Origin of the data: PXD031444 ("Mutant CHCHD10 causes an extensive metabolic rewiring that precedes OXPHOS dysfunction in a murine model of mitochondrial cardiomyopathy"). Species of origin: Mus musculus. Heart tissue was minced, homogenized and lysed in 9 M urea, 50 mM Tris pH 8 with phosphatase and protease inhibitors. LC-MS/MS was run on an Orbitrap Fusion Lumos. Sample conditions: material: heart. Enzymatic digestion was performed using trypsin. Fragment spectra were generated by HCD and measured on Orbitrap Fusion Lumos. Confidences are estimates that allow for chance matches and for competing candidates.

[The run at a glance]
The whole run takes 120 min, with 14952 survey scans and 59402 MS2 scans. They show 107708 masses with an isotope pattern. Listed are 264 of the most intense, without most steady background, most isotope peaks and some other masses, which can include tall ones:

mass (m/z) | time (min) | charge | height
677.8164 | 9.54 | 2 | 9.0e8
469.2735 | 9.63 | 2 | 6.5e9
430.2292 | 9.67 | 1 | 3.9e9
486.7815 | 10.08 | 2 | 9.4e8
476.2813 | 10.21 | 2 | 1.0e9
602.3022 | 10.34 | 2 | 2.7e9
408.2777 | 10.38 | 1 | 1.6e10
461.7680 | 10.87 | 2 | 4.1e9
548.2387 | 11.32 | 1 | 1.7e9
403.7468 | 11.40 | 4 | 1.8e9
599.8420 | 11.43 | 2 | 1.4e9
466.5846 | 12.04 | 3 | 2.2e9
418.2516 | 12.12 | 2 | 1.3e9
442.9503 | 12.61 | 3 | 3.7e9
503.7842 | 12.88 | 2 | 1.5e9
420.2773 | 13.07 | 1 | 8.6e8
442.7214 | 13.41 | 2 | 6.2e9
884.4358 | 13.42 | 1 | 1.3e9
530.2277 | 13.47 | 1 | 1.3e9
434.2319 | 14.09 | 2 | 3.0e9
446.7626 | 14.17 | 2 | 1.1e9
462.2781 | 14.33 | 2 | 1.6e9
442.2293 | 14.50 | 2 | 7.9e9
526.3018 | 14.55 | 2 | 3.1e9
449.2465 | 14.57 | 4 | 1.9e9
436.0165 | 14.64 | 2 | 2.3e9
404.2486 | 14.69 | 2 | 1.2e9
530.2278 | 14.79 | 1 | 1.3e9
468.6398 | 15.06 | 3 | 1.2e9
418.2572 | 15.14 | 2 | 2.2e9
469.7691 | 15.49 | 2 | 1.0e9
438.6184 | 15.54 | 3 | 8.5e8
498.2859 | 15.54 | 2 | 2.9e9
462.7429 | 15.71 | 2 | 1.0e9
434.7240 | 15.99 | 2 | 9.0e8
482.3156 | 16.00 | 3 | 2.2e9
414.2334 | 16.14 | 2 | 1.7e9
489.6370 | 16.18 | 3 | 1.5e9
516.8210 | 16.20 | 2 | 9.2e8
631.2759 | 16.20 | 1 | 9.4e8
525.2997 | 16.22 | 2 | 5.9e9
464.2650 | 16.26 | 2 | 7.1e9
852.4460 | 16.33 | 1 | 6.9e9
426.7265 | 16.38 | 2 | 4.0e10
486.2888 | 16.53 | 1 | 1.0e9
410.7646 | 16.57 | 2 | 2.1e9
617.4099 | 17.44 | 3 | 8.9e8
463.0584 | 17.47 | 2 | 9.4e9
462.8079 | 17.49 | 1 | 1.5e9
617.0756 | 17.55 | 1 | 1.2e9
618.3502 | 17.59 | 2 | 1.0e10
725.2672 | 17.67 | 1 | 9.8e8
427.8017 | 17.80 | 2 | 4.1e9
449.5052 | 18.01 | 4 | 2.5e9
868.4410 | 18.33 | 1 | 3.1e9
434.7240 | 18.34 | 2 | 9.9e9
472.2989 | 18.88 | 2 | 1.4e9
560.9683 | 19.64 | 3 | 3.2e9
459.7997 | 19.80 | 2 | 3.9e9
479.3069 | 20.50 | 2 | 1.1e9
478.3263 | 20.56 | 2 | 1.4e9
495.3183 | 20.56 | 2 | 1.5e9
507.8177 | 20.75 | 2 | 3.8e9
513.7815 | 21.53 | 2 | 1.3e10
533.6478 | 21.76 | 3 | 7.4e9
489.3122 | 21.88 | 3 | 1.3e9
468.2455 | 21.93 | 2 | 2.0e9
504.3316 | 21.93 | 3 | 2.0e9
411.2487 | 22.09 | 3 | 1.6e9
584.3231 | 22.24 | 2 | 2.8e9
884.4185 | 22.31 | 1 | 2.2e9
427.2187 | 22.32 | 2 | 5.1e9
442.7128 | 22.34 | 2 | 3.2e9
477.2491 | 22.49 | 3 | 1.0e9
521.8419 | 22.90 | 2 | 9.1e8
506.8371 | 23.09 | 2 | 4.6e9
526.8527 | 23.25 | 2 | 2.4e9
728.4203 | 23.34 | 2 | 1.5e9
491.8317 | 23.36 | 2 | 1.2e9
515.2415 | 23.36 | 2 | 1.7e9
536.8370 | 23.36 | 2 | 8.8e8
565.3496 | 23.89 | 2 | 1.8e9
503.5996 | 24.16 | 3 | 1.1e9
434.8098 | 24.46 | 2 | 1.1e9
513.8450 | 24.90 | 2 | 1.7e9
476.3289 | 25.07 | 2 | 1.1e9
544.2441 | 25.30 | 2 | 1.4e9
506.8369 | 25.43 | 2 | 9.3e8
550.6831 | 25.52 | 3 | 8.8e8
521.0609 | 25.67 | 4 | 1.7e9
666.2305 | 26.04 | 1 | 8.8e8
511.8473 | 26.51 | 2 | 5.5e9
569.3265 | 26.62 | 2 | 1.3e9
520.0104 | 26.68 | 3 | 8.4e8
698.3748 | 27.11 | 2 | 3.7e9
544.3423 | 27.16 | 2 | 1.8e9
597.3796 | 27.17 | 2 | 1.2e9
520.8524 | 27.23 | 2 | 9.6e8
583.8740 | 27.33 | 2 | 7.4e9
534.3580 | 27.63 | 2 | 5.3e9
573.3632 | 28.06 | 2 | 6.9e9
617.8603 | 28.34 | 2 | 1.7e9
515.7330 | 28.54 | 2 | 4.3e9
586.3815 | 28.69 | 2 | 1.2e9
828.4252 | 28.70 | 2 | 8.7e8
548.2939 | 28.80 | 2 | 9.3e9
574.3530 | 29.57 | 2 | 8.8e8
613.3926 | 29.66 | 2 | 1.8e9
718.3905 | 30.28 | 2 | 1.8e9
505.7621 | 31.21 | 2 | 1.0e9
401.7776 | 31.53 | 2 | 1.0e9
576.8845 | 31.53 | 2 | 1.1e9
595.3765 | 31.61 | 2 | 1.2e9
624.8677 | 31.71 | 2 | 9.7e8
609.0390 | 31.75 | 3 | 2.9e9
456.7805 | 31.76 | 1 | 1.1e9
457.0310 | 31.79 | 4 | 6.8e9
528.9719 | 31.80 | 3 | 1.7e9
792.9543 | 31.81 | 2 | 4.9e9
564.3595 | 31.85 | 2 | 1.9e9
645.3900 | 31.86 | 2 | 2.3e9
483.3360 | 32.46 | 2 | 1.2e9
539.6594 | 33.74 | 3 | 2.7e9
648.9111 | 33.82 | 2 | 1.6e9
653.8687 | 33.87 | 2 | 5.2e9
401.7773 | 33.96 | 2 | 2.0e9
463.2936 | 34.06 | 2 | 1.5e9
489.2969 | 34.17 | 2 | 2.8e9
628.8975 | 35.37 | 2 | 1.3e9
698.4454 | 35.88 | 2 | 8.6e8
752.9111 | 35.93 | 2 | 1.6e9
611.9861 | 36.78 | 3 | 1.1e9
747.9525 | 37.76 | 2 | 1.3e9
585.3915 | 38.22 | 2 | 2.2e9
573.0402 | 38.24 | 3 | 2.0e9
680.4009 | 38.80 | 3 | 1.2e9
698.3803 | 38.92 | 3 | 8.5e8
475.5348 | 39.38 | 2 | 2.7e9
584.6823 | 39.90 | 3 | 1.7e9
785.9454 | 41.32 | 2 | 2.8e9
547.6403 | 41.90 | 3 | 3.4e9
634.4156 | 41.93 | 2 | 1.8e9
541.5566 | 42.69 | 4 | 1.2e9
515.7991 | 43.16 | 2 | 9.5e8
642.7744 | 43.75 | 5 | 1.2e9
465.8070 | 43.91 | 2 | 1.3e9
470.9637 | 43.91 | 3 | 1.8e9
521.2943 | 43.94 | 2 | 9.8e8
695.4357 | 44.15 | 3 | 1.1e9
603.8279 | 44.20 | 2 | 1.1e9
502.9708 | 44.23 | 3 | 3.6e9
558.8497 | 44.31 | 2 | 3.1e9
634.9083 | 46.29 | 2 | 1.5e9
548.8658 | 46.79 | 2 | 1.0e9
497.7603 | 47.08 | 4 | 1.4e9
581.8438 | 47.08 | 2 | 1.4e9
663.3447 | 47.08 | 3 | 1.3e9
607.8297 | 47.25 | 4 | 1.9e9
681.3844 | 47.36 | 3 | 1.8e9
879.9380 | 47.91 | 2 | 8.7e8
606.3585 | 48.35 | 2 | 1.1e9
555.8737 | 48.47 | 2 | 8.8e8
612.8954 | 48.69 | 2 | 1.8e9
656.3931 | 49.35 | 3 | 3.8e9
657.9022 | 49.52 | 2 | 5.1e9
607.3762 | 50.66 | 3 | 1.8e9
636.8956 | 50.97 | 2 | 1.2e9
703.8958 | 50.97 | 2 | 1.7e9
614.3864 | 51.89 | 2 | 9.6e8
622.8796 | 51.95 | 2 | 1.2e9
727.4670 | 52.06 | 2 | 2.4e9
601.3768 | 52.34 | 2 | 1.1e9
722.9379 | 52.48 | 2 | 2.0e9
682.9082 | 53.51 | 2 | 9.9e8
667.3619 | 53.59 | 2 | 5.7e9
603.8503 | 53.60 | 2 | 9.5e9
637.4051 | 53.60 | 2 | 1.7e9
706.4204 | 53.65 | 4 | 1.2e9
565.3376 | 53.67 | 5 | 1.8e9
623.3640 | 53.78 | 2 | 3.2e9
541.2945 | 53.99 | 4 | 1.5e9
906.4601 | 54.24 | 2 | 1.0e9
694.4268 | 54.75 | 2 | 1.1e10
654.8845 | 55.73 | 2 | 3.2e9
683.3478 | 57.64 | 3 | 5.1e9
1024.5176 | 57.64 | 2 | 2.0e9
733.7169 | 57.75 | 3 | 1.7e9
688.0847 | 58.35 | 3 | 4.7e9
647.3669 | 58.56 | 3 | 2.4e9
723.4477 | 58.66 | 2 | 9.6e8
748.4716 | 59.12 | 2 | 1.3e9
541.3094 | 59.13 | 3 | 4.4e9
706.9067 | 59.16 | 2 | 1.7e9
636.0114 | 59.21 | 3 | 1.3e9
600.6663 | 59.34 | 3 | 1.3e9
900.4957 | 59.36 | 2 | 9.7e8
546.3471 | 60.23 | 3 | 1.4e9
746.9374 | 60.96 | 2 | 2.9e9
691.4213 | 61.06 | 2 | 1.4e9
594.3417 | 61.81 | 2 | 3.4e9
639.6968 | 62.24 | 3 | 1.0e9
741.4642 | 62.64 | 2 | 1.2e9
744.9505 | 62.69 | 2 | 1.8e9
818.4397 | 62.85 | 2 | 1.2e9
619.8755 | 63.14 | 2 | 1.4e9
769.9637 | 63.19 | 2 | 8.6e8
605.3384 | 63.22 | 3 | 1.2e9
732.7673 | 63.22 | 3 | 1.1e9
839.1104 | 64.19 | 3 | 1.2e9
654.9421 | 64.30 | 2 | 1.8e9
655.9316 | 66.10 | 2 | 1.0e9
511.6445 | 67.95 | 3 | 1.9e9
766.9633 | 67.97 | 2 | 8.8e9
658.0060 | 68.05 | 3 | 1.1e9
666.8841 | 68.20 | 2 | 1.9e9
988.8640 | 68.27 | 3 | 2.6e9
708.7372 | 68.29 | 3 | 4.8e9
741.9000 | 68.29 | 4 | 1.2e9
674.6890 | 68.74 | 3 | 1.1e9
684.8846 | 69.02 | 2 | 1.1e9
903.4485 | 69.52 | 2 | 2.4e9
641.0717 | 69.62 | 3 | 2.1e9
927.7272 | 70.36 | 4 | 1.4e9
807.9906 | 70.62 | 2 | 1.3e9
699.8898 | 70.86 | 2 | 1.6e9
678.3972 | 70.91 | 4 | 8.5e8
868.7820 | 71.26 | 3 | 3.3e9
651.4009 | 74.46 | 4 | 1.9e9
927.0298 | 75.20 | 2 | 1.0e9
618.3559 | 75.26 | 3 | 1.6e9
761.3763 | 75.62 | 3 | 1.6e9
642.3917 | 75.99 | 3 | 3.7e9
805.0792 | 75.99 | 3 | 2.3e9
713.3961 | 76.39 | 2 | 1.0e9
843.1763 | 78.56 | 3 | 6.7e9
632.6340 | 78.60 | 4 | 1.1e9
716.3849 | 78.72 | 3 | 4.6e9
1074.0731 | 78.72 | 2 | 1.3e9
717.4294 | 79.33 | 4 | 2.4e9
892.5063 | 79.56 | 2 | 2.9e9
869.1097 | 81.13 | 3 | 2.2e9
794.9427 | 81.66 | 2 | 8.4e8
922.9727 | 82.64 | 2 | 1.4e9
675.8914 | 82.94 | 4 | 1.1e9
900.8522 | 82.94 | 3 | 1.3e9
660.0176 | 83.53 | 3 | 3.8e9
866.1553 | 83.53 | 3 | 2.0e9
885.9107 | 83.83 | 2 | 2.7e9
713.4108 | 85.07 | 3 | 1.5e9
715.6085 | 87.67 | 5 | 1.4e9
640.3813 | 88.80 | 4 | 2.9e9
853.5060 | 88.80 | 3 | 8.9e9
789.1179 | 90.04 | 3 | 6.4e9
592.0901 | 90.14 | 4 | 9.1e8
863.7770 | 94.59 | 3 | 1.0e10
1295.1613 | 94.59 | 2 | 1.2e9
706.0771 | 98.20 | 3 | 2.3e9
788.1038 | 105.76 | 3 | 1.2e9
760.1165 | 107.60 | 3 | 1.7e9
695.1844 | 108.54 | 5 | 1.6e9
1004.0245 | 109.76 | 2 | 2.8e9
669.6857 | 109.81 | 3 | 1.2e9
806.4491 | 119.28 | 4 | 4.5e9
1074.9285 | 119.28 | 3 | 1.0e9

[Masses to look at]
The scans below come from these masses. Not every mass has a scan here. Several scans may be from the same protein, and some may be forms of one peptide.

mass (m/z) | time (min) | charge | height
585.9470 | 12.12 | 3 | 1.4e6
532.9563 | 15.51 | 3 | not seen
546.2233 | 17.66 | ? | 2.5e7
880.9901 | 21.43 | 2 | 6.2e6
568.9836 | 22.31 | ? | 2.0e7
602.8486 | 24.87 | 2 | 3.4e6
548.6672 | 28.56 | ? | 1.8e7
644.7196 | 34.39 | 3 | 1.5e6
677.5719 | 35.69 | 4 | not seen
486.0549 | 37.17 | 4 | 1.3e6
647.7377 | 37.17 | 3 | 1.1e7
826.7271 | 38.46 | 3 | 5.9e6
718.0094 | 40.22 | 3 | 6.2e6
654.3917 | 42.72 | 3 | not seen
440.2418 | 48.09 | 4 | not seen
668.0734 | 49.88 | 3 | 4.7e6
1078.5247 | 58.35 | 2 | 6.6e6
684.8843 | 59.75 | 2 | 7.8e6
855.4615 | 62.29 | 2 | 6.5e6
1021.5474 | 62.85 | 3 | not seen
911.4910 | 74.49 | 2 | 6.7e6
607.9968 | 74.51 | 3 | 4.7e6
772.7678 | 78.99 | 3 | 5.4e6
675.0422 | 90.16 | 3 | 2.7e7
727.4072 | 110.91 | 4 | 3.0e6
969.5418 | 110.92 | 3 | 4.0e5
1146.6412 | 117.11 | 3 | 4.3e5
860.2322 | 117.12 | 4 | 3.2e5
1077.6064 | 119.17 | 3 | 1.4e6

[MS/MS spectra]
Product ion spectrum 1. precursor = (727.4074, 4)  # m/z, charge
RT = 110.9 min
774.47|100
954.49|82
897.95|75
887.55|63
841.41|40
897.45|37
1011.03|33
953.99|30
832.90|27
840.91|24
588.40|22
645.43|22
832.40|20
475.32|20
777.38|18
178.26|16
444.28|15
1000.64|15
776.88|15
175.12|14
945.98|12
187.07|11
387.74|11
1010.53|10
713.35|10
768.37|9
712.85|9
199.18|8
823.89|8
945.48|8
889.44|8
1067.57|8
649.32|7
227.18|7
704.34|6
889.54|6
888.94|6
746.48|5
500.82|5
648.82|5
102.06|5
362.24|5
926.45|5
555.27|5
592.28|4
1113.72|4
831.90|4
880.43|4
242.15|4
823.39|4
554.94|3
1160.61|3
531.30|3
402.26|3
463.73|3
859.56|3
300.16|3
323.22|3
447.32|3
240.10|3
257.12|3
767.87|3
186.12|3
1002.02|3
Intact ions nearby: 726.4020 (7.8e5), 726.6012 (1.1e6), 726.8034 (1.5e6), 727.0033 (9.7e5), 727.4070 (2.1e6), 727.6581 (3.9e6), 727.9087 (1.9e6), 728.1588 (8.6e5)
Match: [TMTpro]-GLLGELILLQQQIQEHEEEARR
Reliability: 0.99
Source protein: Isoform 2 of Dynamin-like GTPase OPA1, mitochondrial (Opa1, P58281-2)
Fragment ions: {"175.12": "y1 +R", "402.26": "y3 +AR", "531.30": "y4 +E", "926.45": "y7 +HEE", "463.73": "y7^2", "592.28": "y9^2 +QE", "648.82": "y10^2 +I", "712.85": "y11^2 +Q", "776.88": "y12^2 +Q", "840.91": "y13^2 +Q", "897.45": "y14^2 +L", "953.99": "y15^2 +L", "1010.53": "y16^2 +I", "362.24": "b1 +[TMTpro]-G", "475.32": "b2 +L", "588.40": "b3 +L", "645.43": "b4 +G", "774.47": "b5 +E", "887.55": "b6 +L", "1000.64": "b7 +I", "1113.72": "b8 +L", "704.34": "y11-NH3^2", "767.87": "y12-H2O^2", "768.37": "y12-NH3^2", "831.90": "y13-H2O^2", "832.40": "y13-NH3^2", "888.94": "y14-NH3^2", "945.48": "y15-NH3^2", "1002.02": "y16-NH3^2", "447.32": "a2", "746.48": "a5", "859.56": "a6", "187.07": "int. GE", "199.18": "int. LL-CO", "227.18": "int. LL", "242.15": "int. LQ", "257.12": "int. QQ", "300.16": "int. LGE", "102.06": "E immonium", "649.32": "y10^2 isotope", "713.35": "y11^2 isotope", "777.38": "y12^2 isotope", "832.90": "y13-NH3^2 isotope", "841.41": "y13^2 isotope", "889.44": "y14-NH3^2 isotope", "897.95": "y14^2 isotope", "945.98": "y15-NH3^2 isotope"}

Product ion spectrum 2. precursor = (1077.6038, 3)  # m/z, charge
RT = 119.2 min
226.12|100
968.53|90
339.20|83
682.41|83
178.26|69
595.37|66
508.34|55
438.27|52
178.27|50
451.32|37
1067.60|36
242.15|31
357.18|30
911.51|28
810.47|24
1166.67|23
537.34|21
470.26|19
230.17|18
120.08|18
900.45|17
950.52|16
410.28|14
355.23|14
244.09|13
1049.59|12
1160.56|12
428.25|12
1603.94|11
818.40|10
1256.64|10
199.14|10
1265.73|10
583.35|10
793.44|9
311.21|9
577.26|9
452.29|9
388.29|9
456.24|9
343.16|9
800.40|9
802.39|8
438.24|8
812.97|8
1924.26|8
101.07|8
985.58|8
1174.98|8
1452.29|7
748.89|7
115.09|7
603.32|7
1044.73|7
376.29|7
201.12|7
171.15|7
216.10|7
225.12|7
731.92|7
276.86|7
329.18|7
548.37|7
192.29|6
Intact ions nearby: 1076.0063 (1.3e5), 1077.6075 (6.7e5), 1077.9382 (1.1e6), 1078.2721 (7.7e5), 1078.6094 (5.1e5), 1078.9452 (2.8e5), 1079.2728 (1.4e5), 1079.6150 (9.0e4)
Match: LQDVFNTVGADIIQLPQIVVVGTQSSGK[TMTpro]
Reliability: 0.99
Source protein: Dynamin-1-like protein (Dnm1l, Q8K1M6)
Fragment ions: {"451.32": "y1 +K[TMTpro]", "508.34": "y2 +G", "595.37": "y3 +S", "682.41": "y4 +S", "810.47": "y5 +Q", "911.51": "y6 +T", "968.53": "y7 +G", "1067.60": "y8 +V", "1166.67": "y9 +V", "1265.73": "y10 +V", "1603.94": "y13 +PQI", "242.15": "b2 +LQ", "357.18": "b3 +D", "456.24": "b4 +V", "818.40": "b7 +FNT", "1160.56": "b11", "793.44": "y5-NH3", "950.52": "y7-H2O", "1049.59": "y8-H2O", "225.12": "b2-NH3", "800.40": "b7-H2O", "900.45": "b8-NH3", "329.18": "a3", "428.25": "a4", "171.15": "int. VV-CO", "199.14": "int. VV", "201.12": "int. TV", "216.10": "int. NT", "226.12": "int. PQ", "244.09": "int. QD", "339.20": "int. QLP", "343.16": "int. QDV", "355.23": "int. IIQ", "438.27": "int. PQIV", "452.29": "int. IQLP", "470.26": "int. DIIQ", "537.34": "int. PQIVV", "101.07": "Q immonium", "120.08": "F immonium"}

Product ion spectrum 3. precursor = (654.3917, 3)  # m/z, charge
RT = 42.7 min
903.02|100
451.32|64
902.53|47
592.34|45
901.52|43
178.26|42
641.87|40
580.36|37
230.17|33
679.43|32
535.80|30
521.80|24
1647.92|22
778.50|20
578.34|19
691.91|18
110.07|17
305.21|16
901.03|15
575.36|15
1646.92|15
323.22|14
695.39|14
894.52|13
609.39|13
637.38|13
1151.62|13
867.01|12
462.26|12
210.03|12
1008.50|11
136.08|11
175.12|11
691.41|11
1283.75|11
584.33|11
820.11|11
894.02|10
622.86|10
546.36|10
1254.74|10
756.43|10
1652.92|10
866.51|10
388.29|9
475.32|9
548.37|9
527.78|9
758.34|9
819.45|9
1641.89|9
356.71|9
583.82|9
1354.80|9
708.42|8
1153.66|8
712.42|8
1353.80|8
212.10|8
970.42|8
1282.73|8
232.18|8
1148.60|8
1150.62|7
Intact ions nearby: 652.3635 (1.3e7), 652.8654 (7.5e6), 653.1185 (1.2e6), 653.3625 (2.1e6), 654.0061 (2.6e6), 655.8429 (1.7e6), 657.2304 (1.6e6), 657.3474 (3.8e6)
Match: [TMTpro]-NRHPNFLVVEK[TMTpro]
Reliability: 0.99
Source protein: V-type proton ATPase subunit F (Atp6v1f, Q9D1K2)
Fragment ions: {"451.32": "y1 +K[TMTpro]", "580.36": "y2 +E", "679.43": "y3 +V", "778.50": "y4 +V", "575.36": "b2 +[TMTpro]-NR", "712.42": "b3 +H", "356.71": "b3^2", "462.26": "b5^2 +PN", "535.80": "b6^2 +F", "592.34": "b7^2 +L", "1282.73": "b8 +V", "641.87": "b8^2", "691.41": "b9^2 +V", "695.39": "b3-NH3", "583.82": "b7-NH3^2", "1254.74": "a8", "110.07": "H immonium", "305.21": "whole tag", "584.33": "b7-NH3^2 isotope", "691.91": "b9^2 isotope", "1283.75": "b8 isotope"}

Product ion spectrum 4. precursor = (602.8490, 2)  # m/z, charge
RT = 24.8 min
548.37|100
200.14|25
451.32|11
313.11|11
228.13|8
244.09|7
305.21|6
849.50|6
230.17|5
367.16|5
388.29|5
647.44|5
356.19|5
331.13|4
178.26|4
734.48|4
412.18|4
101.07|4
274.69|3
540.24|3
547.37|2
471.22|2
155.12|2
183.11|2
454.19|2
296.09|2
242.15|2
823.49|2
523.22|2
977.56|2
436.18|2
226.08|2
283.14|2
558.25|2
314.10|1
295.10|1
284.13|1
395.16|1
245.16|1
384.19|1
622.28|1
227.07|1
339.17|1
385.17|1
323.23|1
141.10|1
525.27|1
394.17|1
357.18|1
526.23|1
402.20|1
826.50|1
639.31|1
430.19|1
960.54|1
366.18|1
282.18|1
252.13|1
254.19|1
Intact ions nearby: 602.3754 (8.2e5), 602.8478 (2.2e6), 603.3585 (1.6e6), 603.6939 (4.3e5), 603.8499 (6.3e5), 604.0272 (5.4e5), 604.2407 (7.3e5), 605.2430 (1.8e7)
Match: NIQDSVPK[TMTpro]
Reliability: 0.99
Source protein: Dynamin-1-like protein (Dnm1l, Q8K1M6)
Fragment ions: {"451.32": "y1 +K[TMTpro]", "548.37": "y2 +P", "647.44": "y3 +V", "734.48": "y4 +S", "849.50": "y5 +D", "977.56": "y6 +Q", "228.13": "b2 +NI", "356.19": "b3 +Q", "471.22": "b4 +D", "558.25": "b5 +S", "960.54": "y6-NH3", "339.17": "b3-NH3", "454.19": "b4-NH3", "540.24": "b5-H2O", "639.31": "b6-H2O", "200.14": "a2", "242.15": "int. IQ", "244.09": "int. QD", "313.11": "int. QDS-H2O", "331.13": "int. QDS", "357.18": "int. IQD", "430.19": "int. QDSV", "101.07": "Q immonium", "305.21": "whole tag"}

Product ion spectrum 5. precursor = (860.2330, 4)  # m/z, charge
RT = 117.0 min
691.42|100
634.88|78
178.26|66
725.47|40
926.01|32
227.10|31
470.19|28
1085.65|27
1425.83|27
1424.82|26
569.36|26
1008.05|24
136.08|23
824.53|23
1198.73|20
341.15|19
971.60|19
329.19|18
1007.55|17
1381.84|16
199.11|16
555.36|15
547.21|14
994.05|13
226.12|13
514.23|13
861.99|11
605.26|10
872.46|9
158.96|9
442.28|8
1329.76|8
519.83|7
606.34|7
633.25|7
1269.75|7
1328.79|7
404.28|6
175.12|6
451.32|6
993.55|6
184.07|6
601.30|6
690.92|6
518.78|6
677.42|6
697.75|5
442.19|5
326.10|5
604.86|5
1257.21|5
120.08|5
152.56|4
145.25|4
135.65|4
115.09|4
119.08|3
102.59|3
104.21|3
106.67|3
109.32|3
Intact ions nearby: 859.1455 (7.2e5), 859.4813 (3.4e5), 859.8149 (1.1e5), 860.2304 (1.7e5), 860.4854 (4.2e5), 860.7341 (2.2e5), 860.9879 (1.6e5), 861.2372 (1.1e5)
Match: [TMTpro]-VSDK[TMTpro]VMIPQDEYPEINFVGLLIGPR
Reliability: 0.99
Source protein: Splicing factor 1 (Sf1, Q64213)
Fragment ions: {"175.12": "y1 +R", "329.19": "y3 +GP", "442.28": "y4 +I", "555.36": "y5 +L", "725.47": "y7 +GL", "824.53": "y8 +V", "971.60": "y9 +F", "1085.65": "y10 +N", "1198.73": "y11 +I", "1424.82": "y13 +PE", "404.28": "b1 +[TMTpro]-V", "606.34": "b3 +SD", "519.83": "b4^2 +K[TMTpro]", "569.36": "b5^2 +V", "634.88": "b6^2 +M", "1381.84": "b7 +I", "691.42": "b7^2", "926.01": "b11^2", "1007.55": "b12^2 +Y", "199.11": "int. PE-CO", "226.12": "int. PQ", "227.10": "int. PE", "341.15": "int. PQD", "470.19": "int. PQDE", "601.30": "int. PEINF", "633.25": "int. PQDEY", "120.08": "F immonium", "136.08": "Y immonium", "1008.05": "b12^2 isotope", "1425.83": "y13 isotope"}

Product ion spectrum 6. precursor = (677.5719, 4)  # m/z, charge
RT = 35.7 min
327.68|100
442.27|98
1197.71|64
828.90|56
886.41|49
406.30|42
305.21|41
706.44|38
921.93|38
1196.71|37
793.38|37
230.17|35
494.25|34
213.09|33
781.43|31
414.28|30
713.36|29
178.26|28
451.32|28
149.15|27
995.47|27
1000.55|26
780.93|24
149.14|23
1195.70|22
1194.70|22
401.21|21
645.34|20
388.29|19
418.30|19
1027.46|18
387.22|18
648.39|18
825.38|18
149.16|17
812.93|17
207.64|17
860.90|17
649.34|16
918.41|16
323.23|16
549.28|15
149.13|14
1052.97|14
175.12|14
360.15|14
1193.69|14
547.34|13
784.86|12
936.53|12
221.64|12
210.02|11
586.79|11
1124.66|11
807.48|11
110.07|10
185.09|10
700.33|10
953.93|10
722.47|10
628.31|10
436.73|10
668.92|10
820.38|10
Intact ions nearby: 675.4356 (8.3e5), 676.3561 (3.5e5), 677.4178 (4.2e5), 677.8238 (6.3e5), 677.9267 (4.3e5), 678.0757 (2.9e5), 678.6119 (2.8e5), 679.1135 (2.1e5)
Match: [TMTpro]-HPDFADAC[Carbamidomethyl]GLM[Oxidation]NNNIEEQRR
Reliability: 0.90
Source protein: Dynamin-1-like protein (Dnm1l, Q8K1M6)
Fragment ions: {"175.12": "y1 +R", "586.79": "y9^2", "860.90": "y14^2", "918.41": "y15^2 +D", "953.93": "y16^2 +A", "1027.46": "y17^2 +F", "442.27": "b1 +[TMTpro]-H", "221.64": "b1^2", "327.68": "b3^2 +PD", "401.21": "b4^2 +F", "436.73": "b5^2 +A", "494.25": "b6^2 +D", "825.38": "b12^2", "700.33": "y5-NH3", "828.90": "y14-CH4SO^2", "886.41": "y15-CH4SO^2", "921.93": "y16-CH4SO^2", "995.47": "y17-CH4SO^2", "414.28": "a1", "360.15": "int. PDF", "110.07": "H immonium", "305.21": "whole tag"}

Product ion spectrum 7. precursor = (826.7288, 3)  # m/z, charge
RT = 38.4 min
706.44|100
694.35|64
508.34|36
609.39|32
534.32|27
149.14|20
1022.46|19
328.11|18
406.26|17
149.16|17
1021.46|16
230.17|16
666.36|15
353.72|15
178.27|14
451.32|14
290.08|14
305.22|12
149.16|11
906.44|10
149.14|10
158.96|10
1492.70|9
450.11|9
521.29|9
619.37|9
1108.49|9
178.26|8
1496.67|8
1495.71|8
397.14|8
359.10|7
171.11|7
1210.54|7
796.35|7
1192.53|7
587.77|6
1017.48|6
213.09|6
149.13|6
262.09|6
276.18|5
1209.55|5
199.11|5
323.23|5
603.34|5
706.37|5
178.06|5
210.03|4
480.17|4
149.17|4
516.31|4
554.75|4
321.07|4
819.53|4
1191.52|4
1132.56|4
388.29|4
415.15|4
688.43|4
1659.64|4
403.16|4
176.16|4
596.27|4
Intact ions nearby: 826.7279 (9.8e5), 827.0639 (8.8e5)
Match: no peptide assigned
A peptide near this m/z would explain some peaks: [TMTpro]-TQC[Carbamidomethyl]PDDSTC[Carbamidomethyl]C[Carbamidomethyl]ELPTGK[TMTpro]/3 at m/z 826.39, with y1 451.32, y2 508.34, b2 534.32, y3 609.39, b3 694.35, y4 706.44, y5 819.53, b5 906.44, b6 1021.46, b7 1108.49

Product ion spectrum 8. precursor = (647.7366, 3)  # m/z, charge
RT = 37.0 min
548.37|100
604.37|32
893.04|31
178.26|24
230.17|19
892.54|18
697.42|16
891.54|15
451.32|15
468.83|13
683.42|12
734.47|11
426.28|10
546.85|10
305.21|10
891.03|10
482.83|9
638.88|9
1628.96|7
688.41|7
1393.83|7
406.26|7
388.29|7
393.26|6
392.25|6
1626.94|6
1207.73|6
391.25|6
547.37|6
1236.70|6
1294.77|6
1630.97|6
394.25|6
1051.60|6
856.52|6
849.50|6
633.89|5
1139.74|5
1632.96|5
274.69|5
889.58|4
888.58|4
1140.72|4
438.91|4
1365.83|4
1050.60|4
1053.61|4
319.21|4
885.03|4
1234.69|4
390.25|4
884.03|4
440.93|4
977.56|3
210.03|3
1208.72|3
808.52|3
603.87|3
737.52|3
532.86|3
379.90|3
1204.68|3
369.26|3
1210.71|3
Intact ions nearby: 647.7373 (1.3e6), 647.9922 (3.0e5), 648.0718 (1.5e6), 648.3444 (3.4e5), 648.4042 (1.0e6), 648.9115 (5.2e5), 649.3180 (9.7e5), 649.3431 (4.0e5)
Relative to scan 4, this peptide measures about 736.50 Da heavier. Shared peaks include scan 4's y1, y2, y4, y5 and y6. Shifted by that mass: that scan's b4 to 1207.73 (b5 here), b5 to 1294.77 (b6 here).
Match: [TMTpro]-K[TMTpro]NIQDSVPK[TMTpro]
Reliability: 0.99
Source protein: Dynamin-1-like protein (Dnm1l, Q8K1M6)
Fragment ions: {"451.32": "y1 +K[TMTpro]", "548.37": "y2 +P", "274.69": "y2^2", "734.47": "y4 +SV", "849.50": "y5 +D", "977.56": "y6 +Q", "1204.68": "y8 +NI", "737.52": "b1 +[TMTpro]-K[TMTpro]", "369.26": "b1^2", "426.28": "b2^2 +N", "482.83": "b3^2 +I", "546.85": "b4^2 +Q", "1207.73": "b5 +D", "604.37": "b5^2", "1294.77": "b6 +S", "1393.83": "b7 +V", "697.42": "b7^2", "638.88": "b6-H2O^2", "688.41": "b7-H2O^2", "1365.83": "a7", "305.21": "whole tag"}

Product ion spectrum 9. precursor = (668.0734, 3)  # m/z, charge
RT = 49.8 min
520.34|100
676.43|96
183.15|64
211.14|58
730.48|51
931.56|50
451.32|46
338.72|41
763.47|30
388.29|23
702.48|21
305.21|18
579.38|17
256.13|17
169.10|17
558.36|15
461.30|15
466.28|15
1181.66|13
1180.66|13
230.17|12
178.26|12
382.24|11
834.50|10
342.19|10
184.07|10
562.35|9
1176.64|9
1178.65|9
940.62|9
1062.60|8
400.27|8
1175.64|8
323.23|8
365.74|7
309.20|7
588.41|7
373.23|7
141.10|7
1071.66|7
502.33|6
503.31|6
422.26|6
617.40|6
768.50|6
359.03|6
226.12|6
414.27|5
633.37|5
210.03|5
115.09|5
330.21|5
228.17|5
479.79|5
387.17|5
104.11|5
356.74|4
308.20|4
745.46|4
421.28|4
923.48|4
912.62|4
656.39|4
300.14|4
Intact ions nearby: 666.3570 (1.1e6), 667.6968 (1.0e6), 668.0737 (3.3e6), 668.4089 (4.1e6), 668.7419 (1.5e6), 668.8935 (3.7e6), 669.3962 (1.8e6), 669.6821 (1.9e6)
Match: SK[TMTpro]PIPIMPASPQK[TMTpro]
Reliability: 0.99
Source protein: Dynamin-1-like protein (Dnm1l, Q8K1M6)
Fragment ions: {"451.32": "y1 +K[TMTpro]", "579.38": "y2 +Q", "676.43": "y3 +P", "338.72": "y3^2", "763.47": "y4 +S", "382.24": "y4^2", "834.50": "y5 +A", "931.56": "y6 +P", "466.28": "y6^2", "1062.60": "y7 +M", "520.34": "b2 +SK[TMTpro]", "617.40": "b3 +P", "309.20": "b3^2", "730.48": "b4 +I", "365.74": "b4^2", "414.27": "b5^2 +P", "940.62": "b6 +I", "1071.66": "b7 +M", "562.35": "y2-NH3", "330.21": "y3-NH3^2", "745.46": "y4-H2O", "373.23": "y4-H2O^2", "502.33": "b2-H2O", "503.31": "b2-NH3", "356.74": "b4-H2O^2", "702.48": "a4", "912.62": "a6", "141.10": "int. PA-CO", "169.10": "int. PA", "183.15": "int. PI-CO", "211.14": "int. PI", "226.12": "int. PQ", "256.13": "int. PAS", "300.14": "int. MPA", "308.20": "int. PIP", "342.19": "int. PIM", "387.17": "int. MPAS", "421.28": "int. PIPI", "305.21": "whole tag"}

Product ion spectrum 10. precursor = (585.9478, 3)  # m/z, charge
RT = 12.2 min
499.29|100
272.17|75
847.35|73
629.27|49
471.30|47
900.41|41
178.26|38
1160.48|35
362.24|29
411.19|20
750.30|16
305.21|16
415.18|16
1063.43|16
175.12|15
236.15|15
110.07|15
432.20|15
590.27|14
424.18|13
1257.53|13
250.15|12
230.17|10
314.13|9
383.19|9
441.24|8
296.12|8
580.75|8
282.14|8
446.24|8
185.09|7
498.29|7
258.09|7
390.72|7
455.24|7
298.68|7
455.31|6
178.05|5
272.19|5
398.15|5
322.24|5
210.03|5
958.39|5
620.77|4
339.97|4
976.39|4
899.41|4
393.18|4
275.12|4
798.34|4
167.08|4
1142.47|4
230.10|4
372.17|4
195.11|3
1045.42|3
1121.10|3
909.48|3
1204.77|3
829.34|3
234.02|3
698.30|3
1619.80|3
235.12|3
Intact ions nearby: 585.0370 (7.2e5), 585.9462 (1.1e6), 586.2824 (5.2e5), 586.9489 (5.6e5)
Match: [TMTpro]-GHPPSEPC[Carbamidomethyl]GTPC[Carbamidomethyl]R
Reliability: 0.99
Source protein: Sphingomyelin phosphodiesterase (Smpd1, Q04519)
Fragment ions: {"175.12": "y1 +R", "432.20": "y3 +PC[Carbamidomethyl]", "590.27": "y5 +GT", "750.30": "y6 +C[Carbamidomethyl]", "847.35": "y7 +P", "424.18": "y7^2", "976.39": "y8 +E", "1063.43": "y9 +S", "1160.48": "y10 +P", "580.75": "y10^2", "1257.53": "y11 +P", "629.27": "y11^2", "362.24": "b1 +[TMTpro]-G", "499.29": "b2 +H", "250.15": "b2^2", "298.68": "b3^2 +P", "390.72": "b5^2 +PS", "909.48": "b6 +E", "455.24": "b6^2", "415.18": "y3-NH3", "829.34": "y7-H2O", "958.39": "y8-H2O", "1045.42": "y9-H2O", "1142.47": "y10-H2O", "446.24": "b6-H2O^2", "471.30": "a2", "167.08": "int. PS-H2O", "185.09": "int. PS", "195.11": "int. PP", "230.10": "int. PC[Carbamidomethyl]-CO", "235.12": "int. HP", "258.09": "int. PC[Carbamidomethyl]", "282.14": "int. PPS", "296.12": "int. PSE-H2O", "314.13": "int. PSE", "411.19": "int. PPSE", "110.07": "H immonium", "305.21": "whole tag"}

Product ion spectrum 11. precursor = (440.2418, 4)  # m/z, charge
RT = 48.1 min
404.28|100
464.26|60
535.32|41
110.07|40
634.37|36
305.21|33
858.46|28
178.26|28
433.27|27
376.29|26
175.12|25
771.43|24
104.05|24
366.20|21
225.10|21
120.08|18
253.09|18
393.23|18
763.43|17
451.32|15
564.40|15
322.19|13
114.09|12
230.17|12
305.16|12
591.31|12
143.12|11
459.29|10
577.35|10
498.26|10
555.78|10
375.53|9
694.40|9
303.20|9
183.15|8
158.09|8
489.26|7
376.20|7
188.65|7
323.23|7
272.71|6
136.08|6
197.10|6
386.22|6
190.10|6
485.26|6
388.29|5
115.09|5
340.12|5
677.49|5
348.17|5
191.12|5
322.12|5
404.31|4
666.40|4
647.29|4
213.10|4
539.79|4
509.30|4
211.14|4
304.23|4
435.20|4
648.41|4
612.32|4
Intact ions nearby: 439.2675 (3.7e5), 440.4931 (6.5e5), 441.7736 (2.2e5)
Match: [TMTpro]-VMLDHSHGLAAFR
Reliability: 0.99
Source protein: Gamma-glutamylaminecyclotransferase (Ggact, Q923B0)
Fragment ions: {"175.12": "y1 +R", "322.19": "y2 +F", "393.23": "y3 +A", "464.26": "y4 +A", "577.35": "y5 +L", "634.37": "y6 +G", "771.43": "y7 +H", "386.22": "y7^2", "858.46": "y8 +S", "498.26": "y9^2 +H", "555.78": "y10^2 +D", "612.32": "y11^2 +L", "404.28": "b1 +[TMTpro]-V", "535.32": "b2 +M", "648.41": "b3 +L", "763.43": "b4 +D", "375.53": "b7^3 +HSH", "591.31": "b8^2 +G", "158.09": "y1-NH3", "305.16": "y2-NH3", "376.20": "y3-NH3", "489.26": "y9-H2O^2", "485.26": "b6-H2O^2", "376.29": "a1", "197.10": "int. HS-CO", "225.10": "int. HS", "253.09": "int. DH", "322.12": "int. DHS-H2O", "340.12": "int. DHS", "104.05": "M immonium", "110.07": "H immonium", "120.08": "F immonium", "305.21": "whole tag"}

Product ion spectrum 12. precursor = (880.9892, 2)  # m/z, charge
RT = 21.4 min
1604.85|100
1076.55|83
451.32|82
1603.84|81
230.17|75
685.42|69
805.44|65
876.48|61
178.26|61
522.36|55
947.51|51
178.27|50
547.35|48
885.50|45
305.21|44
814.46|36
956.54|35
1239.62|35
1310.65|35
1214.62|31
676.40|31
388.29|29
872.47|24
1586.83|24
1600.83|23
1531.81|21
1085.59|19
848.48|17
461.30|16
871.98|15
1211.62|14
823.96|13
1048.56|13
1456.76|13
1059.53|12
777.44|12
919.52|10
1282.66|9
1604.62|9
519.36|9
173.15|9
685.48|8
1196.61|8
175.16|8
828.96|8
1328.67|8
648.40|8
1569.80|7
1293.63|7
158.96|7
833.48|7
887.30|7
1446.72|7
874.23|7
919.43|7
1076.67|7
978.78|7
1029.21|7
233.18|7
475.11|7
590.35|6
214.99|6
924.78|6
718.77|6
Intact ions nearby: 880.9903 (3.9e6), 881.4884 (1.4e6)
Match: NK[TMTpro]EEAAEYAK[TMTpro]
Reliability: 0.99
Source protein: Small ribosomal subunit protein eS6 (Rps6, P62754)
Fragment ions: {"451.32": "y1 +K[TMTpro]", "522.36": "y2 +A", "685.42": "y3 +Y", "814.46": "y4 +E", "885.50": "y5 +A", "956.54": "y6 +A", "1085.59": "y7 +E", "1214.62": "y8 +E", "823.96": "y9^2 +K[TMTpro]", "547.35": "b2 +NK[TMTpro]", "676.40": "b3 +E", "805.44": "b4 +E", "876.48": "b5 +A", "947.51": "b6 +A", "1076.55": "b7 +E", "1239.62": "b8 +Y", "1310.65": "b9 +A", "1196.61": "y8-H2O", "1059.53": "b7-NH3", "1293.63": "b9-NH3", "519.36": "a2", "648.40": "a3", "777.44": "a4", "848.48": "a5", "919.52": "a6", "1048.56": "a7", "1211.62": "a8", "1282.66": "a9", "871.98": "p-H2O^2", "872.47": "p-NH3^2", "305.21": "whole tag"}

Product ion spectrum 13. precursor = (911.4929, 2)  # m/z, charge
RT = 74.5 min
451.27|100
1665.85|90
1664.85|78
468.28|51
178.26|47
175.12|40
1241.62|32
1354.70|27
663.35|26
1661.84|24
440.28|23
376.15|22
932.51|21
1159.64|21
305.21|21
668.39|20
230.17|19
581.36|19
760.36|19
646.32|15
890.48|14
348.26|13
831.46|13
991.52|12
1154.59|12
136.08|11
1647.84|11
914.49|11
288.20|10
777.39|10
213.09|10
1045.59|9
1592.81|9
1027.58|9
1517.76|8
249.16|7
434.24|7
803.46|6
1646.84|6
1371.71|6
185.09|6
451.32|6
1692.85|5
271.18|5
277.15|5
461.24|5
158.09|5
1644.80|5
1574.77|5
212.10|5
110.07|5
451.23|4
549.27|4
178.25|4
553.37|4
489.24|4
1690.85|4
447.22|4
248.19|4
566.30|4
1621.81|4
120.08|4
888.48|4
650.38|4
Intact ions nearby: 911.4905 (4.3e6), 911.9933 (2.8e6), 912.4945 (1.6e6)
Match: [TMTpro]-YLSYTLNPDYIR
Reliability: 0.99
Source protein: Aminopeptidase N (Anpep, P97449)
Fragment ions: {"175.12": "y1 +R", "288.20": "y2 +I", "451.27": "y3 +Y", "566.30": "y4 +D", "663.35": "y5 +P", "777.39": "y6 +N", "890.48": "y7 +L", "991.52": "y8 +T", "1154.59": "y9 +Y", "1241.62": "y10 +S", "1354.70": "y11 +L", "468.28": "b1 +[TMTpro]-Y", "581.36": "b2 +L", "668.39": "b3 +S", "831.46": "b4 +Y", "932.51": "b5 +T", "1045.59": "b6 +L", "1159.64": "b7 +N", "1371.71": "b9 +PD", "158.09": "y1-NH3", "271.18": "y2-NH3", "434.24": "y3-NH3", "549.27": "y4-NH3", "646.32": "y5-NH3", "760.36": "y6-NH3", "650.38": "b3-H2O", "914.49": "b5-H2O", "1027.58": "b6-H2O", "440.28": "a1", "553.37": "a2", "803.46": "a4", "185.09": "int. PD-CO", "212.10": "int. NP", "213.09": "int. PD", "249.16": "int. YI-CO", "277.15": "int. YI", "376.15": "int. PDY", "489.24": "int. PDYI", "136.08": "Y immonium", "305.21": "whole tag"}

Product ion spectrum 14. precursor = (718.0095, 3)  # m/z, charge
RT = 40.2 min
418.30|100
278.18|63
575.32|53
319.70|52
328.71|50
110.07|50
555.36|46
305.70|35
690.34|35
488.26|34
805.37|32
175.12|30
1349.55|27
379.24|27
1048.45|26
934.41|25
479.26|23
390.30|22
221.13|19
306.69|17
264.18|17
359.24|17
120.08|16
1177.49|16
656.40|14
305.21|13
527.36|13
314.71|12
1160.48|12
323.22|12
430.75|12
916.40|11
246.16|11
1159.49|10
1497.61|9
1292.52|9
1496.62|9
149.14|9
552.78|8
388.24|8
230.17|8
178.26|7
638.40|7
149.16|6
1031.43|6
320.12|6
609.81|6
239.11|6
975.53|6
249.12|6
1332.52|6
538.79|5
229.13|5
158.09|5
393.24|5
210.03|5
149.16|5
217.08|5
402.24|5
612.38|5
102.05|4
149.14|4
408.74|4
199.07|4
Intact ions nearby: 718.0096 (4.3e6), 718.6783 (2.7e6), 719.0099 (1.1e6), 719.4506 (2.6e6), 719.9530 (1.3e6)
Match: [TMTpro]-LHTFGDENEDDSELAR
Reliability: 0.99
Source protein: Netrin-1 (Ntn1, O09118)
Fragment ions: {"175.12": "y1 +R", "246.16": "y2 +A", "359.24": "y3 +L", "575.32": "y5 +SE", "690.34": "y6 +D", "805.37": "y7 +D", "934.41": "y8 +E", "1048.45": "y9 +N", "1177.49": "y10 +E", "1292.52": "y11 +D", "1349.55": "y12 +G", "1496.62": "y13 +F", "418.30": "b1 +[TMTpro]-L", "555.36": "b2 +H", "278.18": "b2^2", "656.40": "b3 +T", "328.71": "b3^2", "402.24": "b4^2 +F", "430.75": "b5^2 +G", "975.53": "b6 +D", "488.26": "b6^2", "552.78": "b7^2 +E", "609.81": "b8^2 +N", "158.09": "y1-NH3", "229.13": "y2-NH3", "916.40": "y8-H2O", "1031.43": "y9-NH3", "1159.49": "y10-H2O", "1160.48": "y10-NH3", "1332.52": "y12-NH3", "638.40": "b3-H2O", "319.70": "b3-H2O^2", "393.24": "b4-H2O^2", "479.26": "b6-H2O^2", "390.30": "a1", "527.36": "a2", "199.07": "int. SE-H2O", "217.08": "int. SE", "221.13": "int. TF-CO", "239.11": "int. HT", "249.12": "int. TF", "320.12": "int. FGD", "102.05": "E immonium", "110.07": "H immonium", "120.08": "F immonium", "305.21": "whole tag", "1497.61": "y13 isotope"}

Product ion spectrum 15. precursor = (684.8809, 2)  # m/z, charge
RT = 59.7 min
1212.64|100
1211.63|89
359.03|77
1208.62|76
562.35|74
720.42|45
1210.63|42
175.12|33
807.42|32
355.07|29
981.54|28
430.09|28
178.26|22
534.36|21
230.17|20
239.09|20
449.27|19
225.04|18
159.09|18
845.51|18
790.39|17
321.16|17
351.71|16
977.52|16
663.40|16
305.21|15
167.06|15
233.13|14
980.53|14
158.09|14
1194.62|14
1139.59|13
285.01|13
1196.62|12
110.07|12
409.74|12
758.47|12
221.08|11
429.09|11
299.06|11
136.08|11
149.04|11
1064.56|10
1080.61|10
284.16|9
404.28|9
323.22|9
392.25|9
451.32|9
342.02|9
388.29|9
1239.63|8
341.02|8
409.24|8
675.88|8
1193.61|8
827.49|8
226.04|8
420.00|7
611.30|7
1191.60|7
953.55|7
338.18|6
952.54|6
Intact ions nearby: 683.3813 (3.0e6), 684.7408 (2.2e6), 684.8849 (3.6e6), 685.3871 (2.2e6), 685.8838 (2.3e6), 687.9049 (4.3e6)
Match: [TMTpro]-SGIPVSWYR
Reliability: 0.90
Source protein: Protein arginine methyltransferase NDUFAF7, mitochondrial (Ndufaf7, Q9CWG8)
Fragment ions: {"175.12": "y1 +R", "338.18": "y2 +Y", "611.30": "y4 +SW", "807.42": "y6 +PV", "977.52": "y8 +GI", "392.25": "b1 +[TMTpro]-S", "449.27": "b2 +G", "562.35": "b3 +I", "758.47": "b5 +PV", "845.51": "b6 +S", "158.09": "y1-NH3", "321.16": "y2-NH3", "790.39": "y6-NH3", "827.49": "b6-H2O", "534.36": "a3", "675.88": "p-H2O^2", "284.16": "int. PVS", "136.08": "Y immonium", "159.09": "W immonium", "305.21": "whole tag"}

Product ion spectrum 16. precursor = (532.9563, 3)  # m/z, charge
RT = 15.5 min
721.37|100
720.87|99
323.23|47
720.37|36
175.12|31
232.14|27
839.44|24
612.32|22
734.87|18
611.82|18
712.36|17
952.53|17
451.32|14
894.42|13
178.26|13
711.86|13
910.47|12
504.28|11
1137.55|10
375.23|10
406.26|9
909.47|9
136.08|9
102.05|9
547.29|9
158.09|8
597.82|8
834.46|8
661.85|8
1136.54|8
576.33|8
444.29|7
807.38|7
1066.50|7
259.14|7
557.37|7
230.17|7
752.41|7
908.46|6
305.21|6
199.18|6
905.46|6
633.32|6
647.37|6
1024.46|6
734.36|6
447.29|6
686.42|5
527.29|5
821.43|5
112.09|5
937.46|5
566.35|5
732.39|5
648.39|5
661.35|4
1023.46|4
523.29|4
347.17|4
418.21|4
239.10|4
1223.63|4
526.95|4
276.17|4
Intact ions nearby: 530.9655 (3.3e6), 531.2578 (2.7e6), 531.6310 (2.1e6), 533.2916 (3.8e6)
Match: [TMTpro]-RLESSSEEVTR
Reliability: 0.99
Source protein: Myocilin (Myoc, O70624)
Fragment ions: {"175.12": "y1 +R", "276.17": "y2 +T", "375.23": "y3 +V", "504.28": "y4 +E", "633.32": "y5 +E", "807.38": "y7 +SS", "894.42": "y8 +S", "1023.46": "y9 +E", "1136.54": "y10 +L", "547.29": "b7^2", "611.82": "b8^2 +E", "661.35": "b9^2 +V", "158.09": "y1-NH3", "259.14": "y2-NH3", "557.37": "b2-NH3", "686.42": "b3-NH3", "526.95": "p-H2O^3", "102.05": "E immonium", "112.09": "R-NH3 immonium", "305.21": "whole tag", "527.29": "p-H2O^3 isotope", "612.32": "b8^2 isotope", "1137.55": "y10 isotope"}

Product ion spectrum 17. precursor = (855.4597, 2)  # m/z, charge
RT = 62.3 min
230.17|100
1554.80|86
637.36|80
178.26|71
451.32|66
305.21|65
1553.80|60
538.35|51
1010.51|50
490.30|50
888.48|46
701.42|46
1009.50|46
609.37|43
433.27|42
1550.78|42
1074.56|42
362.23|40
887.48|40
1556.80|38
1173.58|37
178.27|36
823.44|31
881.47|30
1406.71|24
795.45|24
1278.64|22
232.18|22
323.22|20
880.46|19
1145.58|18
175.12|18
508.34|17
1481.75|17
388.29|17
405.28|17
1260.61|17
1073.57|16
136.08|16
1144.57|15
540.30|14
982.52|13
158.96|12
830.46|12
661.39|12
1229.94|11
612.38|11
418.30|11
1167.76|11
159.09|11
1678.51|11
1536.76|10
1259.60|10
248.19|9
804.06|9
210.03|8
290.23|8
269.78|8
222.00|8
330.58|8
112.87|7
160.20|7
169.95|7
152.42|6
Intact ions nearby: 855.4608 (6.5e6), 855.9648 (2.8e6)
Match: [TMTpro]-GAGFWGEYSK[TMTpro]
Reliability: 0.99
Source protein: Sphingomyelin phosphodiesterase (Smpd1, Q04519)
Fragment ions: {"451.32": "y1 +K[TMTpro]", "538.35": "y2 +S", "701.42": "y3 +Y", "830.46": "y4 +E", "887.48": "y5 +G", "1073.57": "y6 +W", "362.23": "b1 +[TMTpro]-G", "433.27": "b2 +A", "490.30": "b3 +G", "637.36": "b4 +F", "823.44": "b5 +W", "880.46": "b6 +G", "1009.50": "b7 +E", "1259.60": "b9 +YS", "1260.61": "y8-NH3", "405.28": "a2", "609.37": "a4", "795.45": "a5", "136.08": "Y immonium", "159.09": "W immonium", "305.21": "whole tag", "1010.51": "b7 isotope"}

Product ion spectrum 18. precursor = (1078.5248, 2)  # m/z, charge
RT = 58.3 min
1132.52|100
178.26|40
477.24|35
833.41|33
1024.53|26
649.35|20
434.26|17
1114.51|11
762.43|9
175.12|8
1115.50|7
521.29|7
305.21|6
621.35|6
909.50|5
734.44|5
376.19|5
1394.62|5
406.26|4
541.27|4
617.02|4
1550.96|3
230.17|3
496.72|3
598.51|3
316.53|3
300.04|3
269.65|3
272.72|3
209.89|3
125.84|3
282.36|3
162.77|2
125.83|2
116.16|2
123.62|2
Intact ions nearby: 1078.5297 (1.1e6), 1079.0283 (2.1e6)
Match: [TMTpro]-ESQLFDPSDLQDTSNR
Reliability: 0.99
Source protein: LIM and calponin homology domains-containing protein 1 (Limch1, Q3UH68)
Fragment ions: {"175.12": "y1 +R", "376.19": "y3 +SN", "477.24": "y4 +T", "833.41": "y7 +LQD", "1132.52": "y10 +PSD", "1394.62": "y12 +FD", "434.26": "b1 +[TMTpro]-E", "521.29": "b2 +S", "649.35": "b3 +Q", "762.43": "b4 +L", "909.50": "b5 +F", "1024.53": "b6 +D", "1114.51": "y10-H2O", "1115.50": "y10-NH3", "406.26": "a1", "621.35": "a3", "734.44": "a4", "541.27": "int. PSDLQ", "305.21": "whole tag"}

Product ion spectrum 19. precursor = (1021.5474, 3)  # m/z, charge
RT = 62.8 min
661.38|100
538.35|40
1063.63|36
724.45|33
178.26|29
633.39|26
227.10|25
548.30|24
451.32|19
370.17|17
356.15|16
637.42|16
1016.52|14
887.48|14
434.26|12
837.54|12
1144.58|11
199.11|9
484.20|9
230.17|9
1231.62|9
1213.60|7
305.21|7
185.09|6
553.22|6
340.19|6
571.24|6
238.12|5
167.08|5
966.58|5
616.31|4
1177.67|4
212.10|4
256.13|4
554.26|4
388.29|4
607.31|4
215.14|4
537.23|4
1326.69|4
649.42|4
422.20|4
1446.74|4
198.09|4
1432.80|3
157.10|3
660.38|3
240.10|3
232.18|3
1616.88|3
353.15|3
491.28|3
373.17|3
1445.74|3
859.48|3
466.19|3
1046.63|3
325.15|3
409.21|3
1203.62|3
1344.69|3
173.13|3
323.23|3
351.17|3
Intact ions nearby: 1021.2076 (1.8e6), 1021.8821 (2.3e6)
Match: [TMTpro]-EGGLPEEQSLTPSPSANPEISVSK[TMTpro] selected as M+1
Reliability: 0.99
Source protein: LIM and calponin homology domains-containing protein 1 (Limch1, Q3UH68)
Fragment ions: {"451.32": "y1 +K[TMTpro]", "538.35": "y2 +S", "637.42": "y3 +V", "724.45": "y4 +S", "837.54": "y5 +I", "966.58": "y6 +E", "1063.63": "y7 +P", "1177.67": "y8 +N", "1432.80": "y11 +PSA", "1616.88": "y13 +PS", "434.26": "b1 +[TMTpro]-E", "491.28": "b2 +G", "548.30": "b3 +G", "661.38": "b4 +L", "887.48": "b6 +PE", "1016.52": "b7 +E", "1144.58": "b8 +Q", "1231.62": "b9 +S", "1344.69": "b10 +L", "1445.74": "b11 +T", "1213.60": "b9-H2O", "1326.69": "b10-H2O", "633.39": "a4", "859.48": "a6", "1203.62": "a9", "157.10": "int. PS-CO", "167.08": "int. PS-H2O", "185.09": "int. PS", "199.11": "int. TP", "212.10": "int. NP", "215.14": "int. LT", "227.10": "int. PE", "238.12": "int. PSA-H2O", "256.13": "int. PSA", "340.19": "int. LPE", "356.15": "int. PEE", "370.17": "int. PSAN", "484.20": "int. PEEQ", "554.26": "int. PSPSAN", "571.24": "int. PEEQS", "305.21": "whole tag", "1446.74": "b11 isotope"}

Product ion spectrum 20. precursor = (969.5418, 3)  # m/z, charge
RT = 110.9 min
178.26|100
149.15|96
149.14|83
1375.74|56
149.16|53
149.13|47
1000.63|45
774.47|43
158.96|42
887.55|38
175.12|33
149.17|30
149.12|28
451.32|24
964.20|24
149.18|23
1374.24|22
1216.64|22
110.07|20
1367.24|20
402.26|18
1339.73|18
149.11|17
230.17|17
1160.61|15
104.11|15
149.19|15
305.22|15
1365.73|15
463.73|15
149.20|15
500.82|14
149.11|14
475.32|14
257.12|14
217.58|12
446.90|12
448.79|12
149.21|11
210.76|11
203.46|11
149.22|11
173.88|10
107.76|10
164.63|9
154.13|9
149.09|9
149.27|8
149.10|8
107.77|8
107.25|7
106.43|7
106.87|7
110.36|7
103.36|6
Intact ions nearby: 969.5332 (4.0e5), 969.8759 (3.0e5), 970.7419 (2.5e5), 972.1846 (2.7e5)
The same neutral mass as scan 1, at another charge and at about the same time. The peaks in common include scan 1's b2, b5, b6, b7, y1, y3 and y7^2.
Match: [TMTpro]-GLLGELILLQQQIQEHEEEARR
Reliability: 0.90
Source protein: Isoform 2 of Dynamin-like GTPase OPA1, mitochondrial (Opa1, P58281-2)
Fragment ions: {"175.12": "y1 +R", "402.26": "y3 +AR", "463.73": "y7^2", "1216.64": "y20^2", "475.32": "b2 +[TMTpro]-GL", "774.47": "b5 +LGE", "887.55": "b6 +L", "1000.63": "b7 +I", "110.07": "H immonium", "305.22": "whole tag"}

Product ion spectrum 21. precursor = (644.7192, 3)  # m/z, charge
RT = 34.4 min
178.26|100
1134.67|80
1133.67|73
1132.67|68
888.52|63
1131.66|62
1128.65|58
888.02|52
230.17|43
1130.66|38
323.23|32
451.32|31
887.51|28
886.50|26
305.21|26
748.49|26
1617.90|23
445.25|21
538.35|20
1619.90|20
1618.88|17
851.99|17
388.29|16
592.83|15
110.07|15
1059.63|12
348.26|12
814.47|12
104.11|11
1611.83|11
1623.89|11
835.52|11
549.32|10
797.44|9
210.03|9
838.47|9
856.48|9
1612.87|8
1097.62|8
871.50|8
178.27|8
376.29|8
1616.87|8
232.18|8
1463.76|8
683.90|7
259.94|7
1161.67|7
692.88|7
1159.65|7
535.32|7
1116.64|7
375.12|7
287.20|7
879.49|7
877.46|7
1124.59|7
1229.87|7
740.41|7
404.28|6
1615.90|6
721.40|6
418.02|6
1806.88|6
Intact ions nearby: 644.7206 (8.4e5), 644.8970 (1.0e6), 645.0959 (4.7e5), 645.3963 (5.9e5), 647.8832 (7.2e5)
Match: [TMTpro]-AK[TMTpro]C[Carbamidomethyl]ESPLSK[TMTpro]
Reliability: 0.90
Source protein: X-ray repair cross-complementing protein 5 (Xrcc5, P27641)
Fragment ions: {"451.32": "y1 +K[TMTpro]", "538.35": "y2 +S", "748.49": "y4 +PL", "835.52": "y5 +S", "1124.59": "y7 +C[Carbamidomethyl]E", "1097.62": "b4", "549.32": "b4^2", "592.83": "b5^2 +S", "348.26": "a1", "305.21": "whole tag"}

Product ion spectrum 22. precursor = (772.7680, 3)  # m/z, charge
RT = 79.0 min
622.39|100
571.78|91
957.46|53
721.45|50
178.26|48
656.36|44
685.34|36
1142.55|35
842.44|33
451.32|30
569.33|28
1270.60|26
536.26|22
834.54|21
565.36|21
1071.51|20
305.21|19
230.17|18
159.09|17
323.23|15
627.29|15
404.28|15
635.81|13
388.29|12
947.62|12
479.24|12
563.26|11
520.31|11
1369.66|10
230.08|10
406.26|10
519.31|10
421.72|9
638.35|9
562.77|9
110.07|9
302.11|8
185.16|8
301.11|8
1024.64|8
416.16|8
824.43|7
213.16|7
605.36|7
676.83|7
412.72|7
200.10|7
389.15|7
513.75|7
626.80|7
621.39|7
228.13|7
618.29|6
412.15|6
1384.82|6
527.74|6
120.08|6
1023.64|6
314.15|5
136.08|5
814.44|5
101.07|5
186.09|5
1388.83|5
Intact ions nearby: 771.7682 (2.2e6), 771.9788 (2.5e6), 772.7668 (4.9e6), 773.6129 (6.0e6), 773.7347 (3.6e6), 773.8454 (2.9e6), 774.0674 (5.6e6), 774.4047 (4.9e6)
Match: [TMTpro]-TYSWDNAQVLLVGNK[TMTpro]
Reliability: 0.65
Next best: [TMTpro]-TYSWDNAQVILVGNK[TMTpro] (0.35)
Source protein: Ras-related protein Rab-3A (Rab3a, P63011) (or a close relative)
Fragment ions, assuming the first: {"451.32": "y1 +K[TMTpro]", "565.36": "y2 +N", "622.39": "y3 +G", "721.45": "y4 +V", "834.54": "y5 +L", "947.62": "y6 +L", "406.26": "b1 +[TMTpro]-T", "569.33": "b2 +Y", "656.36": "b3 +S", "842.44": "b4 +W", "957.46": "b5 +D", "1071.51": "b6 +N", "1142.55": "b7 +A", "1270.60": "b8 +Q", "1369.66": "b9 +V", "605.36": "y3-NH3", "638.35": "b3-H2O", "824.43": "b4-H2O", "814.44": "a4", "185.16": "int. VL-CO", "186.09": "int. NA", "200.10": "int. AQ", "213.16": "int. VL", "228.13": "int. QV", "230.08": "int. DN", "301.11": "int. DNA", "302.11": "int. WD", "314.15": "int. NAQ", "389.15": "int. SWD", "416.16": "int. WDN", "101.07": "Q immonium", "136.08": "Y immonium", "159.09": "W immonium", "305.21": "whole tag"}

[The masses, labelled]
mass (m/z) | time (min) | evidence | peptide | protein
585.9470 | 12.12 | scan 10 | [TMTpro]-GHPPSEPC[Carbamidomethyl]GTPC[Carbamidomethyl]R | Smpd1
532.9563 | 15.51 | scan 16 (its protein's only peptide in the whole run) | [TMTpro]-RLESSSEEVTR | Myoc (rests on one peptide)
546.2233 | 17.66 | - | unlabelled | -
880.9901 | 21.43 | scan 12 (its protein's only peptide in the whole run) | NK[TMTpro]EEAAEYAK[TMTpro] | Rps6 (rests on one peptide)
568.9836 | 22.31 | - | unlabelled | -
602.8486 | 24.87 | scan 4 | NIQDSVPK[TMTpro] | Dnm1l
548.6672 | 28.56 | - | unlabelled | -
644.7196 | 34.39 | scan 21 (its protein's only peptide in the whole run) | [TMTpro]-AK[TMTpro]C[Carbamidomethyl]ESPLSK[TMTpro] | Xrcc5 (rests on one peptide)
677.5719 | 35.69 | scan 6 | [TMTpro]-HPDFADAC[Carbamidomethyl]GLM[Oxidation]NNNIEEQRR | Dnm1l
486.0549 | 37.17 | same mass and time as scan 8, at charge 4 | [TMTpro]-K[TMTpro]NIQDSVPK[TMTpro] | Dnm1l
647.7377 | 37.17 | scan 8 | [TMTpro]-K[TMTpro]NIQDSVPK[TMTpro] | Dnm1l
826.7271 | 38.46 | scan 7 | unlabelled | -
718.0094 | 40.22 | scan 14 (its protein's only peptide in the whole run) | [TMTpro]-LHTFGDENEDDSELAR | Ntn1 (rests on one peptide)
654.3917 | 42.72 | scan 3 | [TMTpro]-NRHPNFLVVEK[TMTpro] | Atp6v1f
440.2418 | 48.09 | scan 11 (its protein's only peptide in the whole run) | [TMTpro]-VMLDHSHGLAAFR | Ggact (rests on one peptide)
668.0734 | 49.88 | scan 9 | SK[TMTpro]PIPIMPASPQK[TMTpro] | Dnm1l
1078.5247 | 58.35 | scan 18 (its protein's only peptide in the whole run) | [TMTpro]-ESQLFDPSDLQDTSNR | Limch1 (rests on one peptide)
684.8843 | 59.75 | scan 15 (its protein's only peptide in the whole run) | [TMTpro]-SGIPVSWYR | Ndufaf7 (rests on one peptide)
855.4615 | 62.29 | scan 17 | [TMTpro]-GAGFWGEYSK[TMTpro] | Smpd1
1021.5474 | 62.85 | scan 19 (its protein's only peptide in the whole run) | [TMTpro]-EGGLPEEQSLTPSPSANPEISVSK[TMTpro] selected as M+1 | Limch1 (rests on one peptide)
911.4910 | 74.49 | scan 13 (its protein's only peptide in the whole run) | [TMTpro]-YLSYTLNPDYIR | Anpep (rests on one peptide)
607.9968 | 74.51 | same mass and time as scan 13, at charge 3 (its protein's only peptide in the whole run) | [TMTpro]-YLSYTLNPDYIR | Anpep (rests on one peptide)
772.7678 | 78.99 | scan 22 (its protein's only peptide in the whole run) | [TMTpro]-TYSWDNAQVLLVGNK[TMTpro] (I or L uncertain) | Rab3a (or a close relative) (rests on one peptide)
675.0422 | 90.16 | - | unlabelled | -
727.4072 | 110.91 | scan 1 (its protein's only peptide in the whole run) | [TMTpro]-GLLGELILLQQQIQEHEEEARR | Opa1 (rests on one peptide)
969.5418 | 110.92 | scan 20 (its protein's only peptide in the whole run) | [TMTpro]-GLLGELILLQQQIQEHEEEARR | Opa1 (rests on one peptide)
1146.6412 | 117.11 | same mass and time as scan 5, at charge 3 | [TMTpro]-VSDK[TMTpro]VMIPQDEYPEINFVGLLIGPR | Sf1
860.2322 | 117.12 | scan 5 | [TMTpro]-VSDK[TMTpro]VMIPQDEYPEINFVGLLIGPR | Sf1
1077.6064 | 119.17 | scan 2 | LQDVFNTVGADIIQLPQIVVVGTQSSGK[TMTpro] | Dnm1l

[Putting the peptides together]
- Scans 2, 4, 6, 8 and 9: 5 peptides of Dynamin-1-like protein (Dnm1l, Q8K1M6). These scans cover residues 11-38, 498-517, 607-619 and 660-668 of its 736 residues.
- Scans 10 and 17: 2 peptides of Sphingomyelin phosphodiesterase (Smpd1, Q04519). These scans cover residues 238-247 and 575-587 of its 627 residues.
- Scans 18 and 19: 2 peptides of LIM and calponin homology domains-containing protein 1 (Limch1, Q3UH68). These scans cover residues 96-111 and 889-912 of its 1057 residues.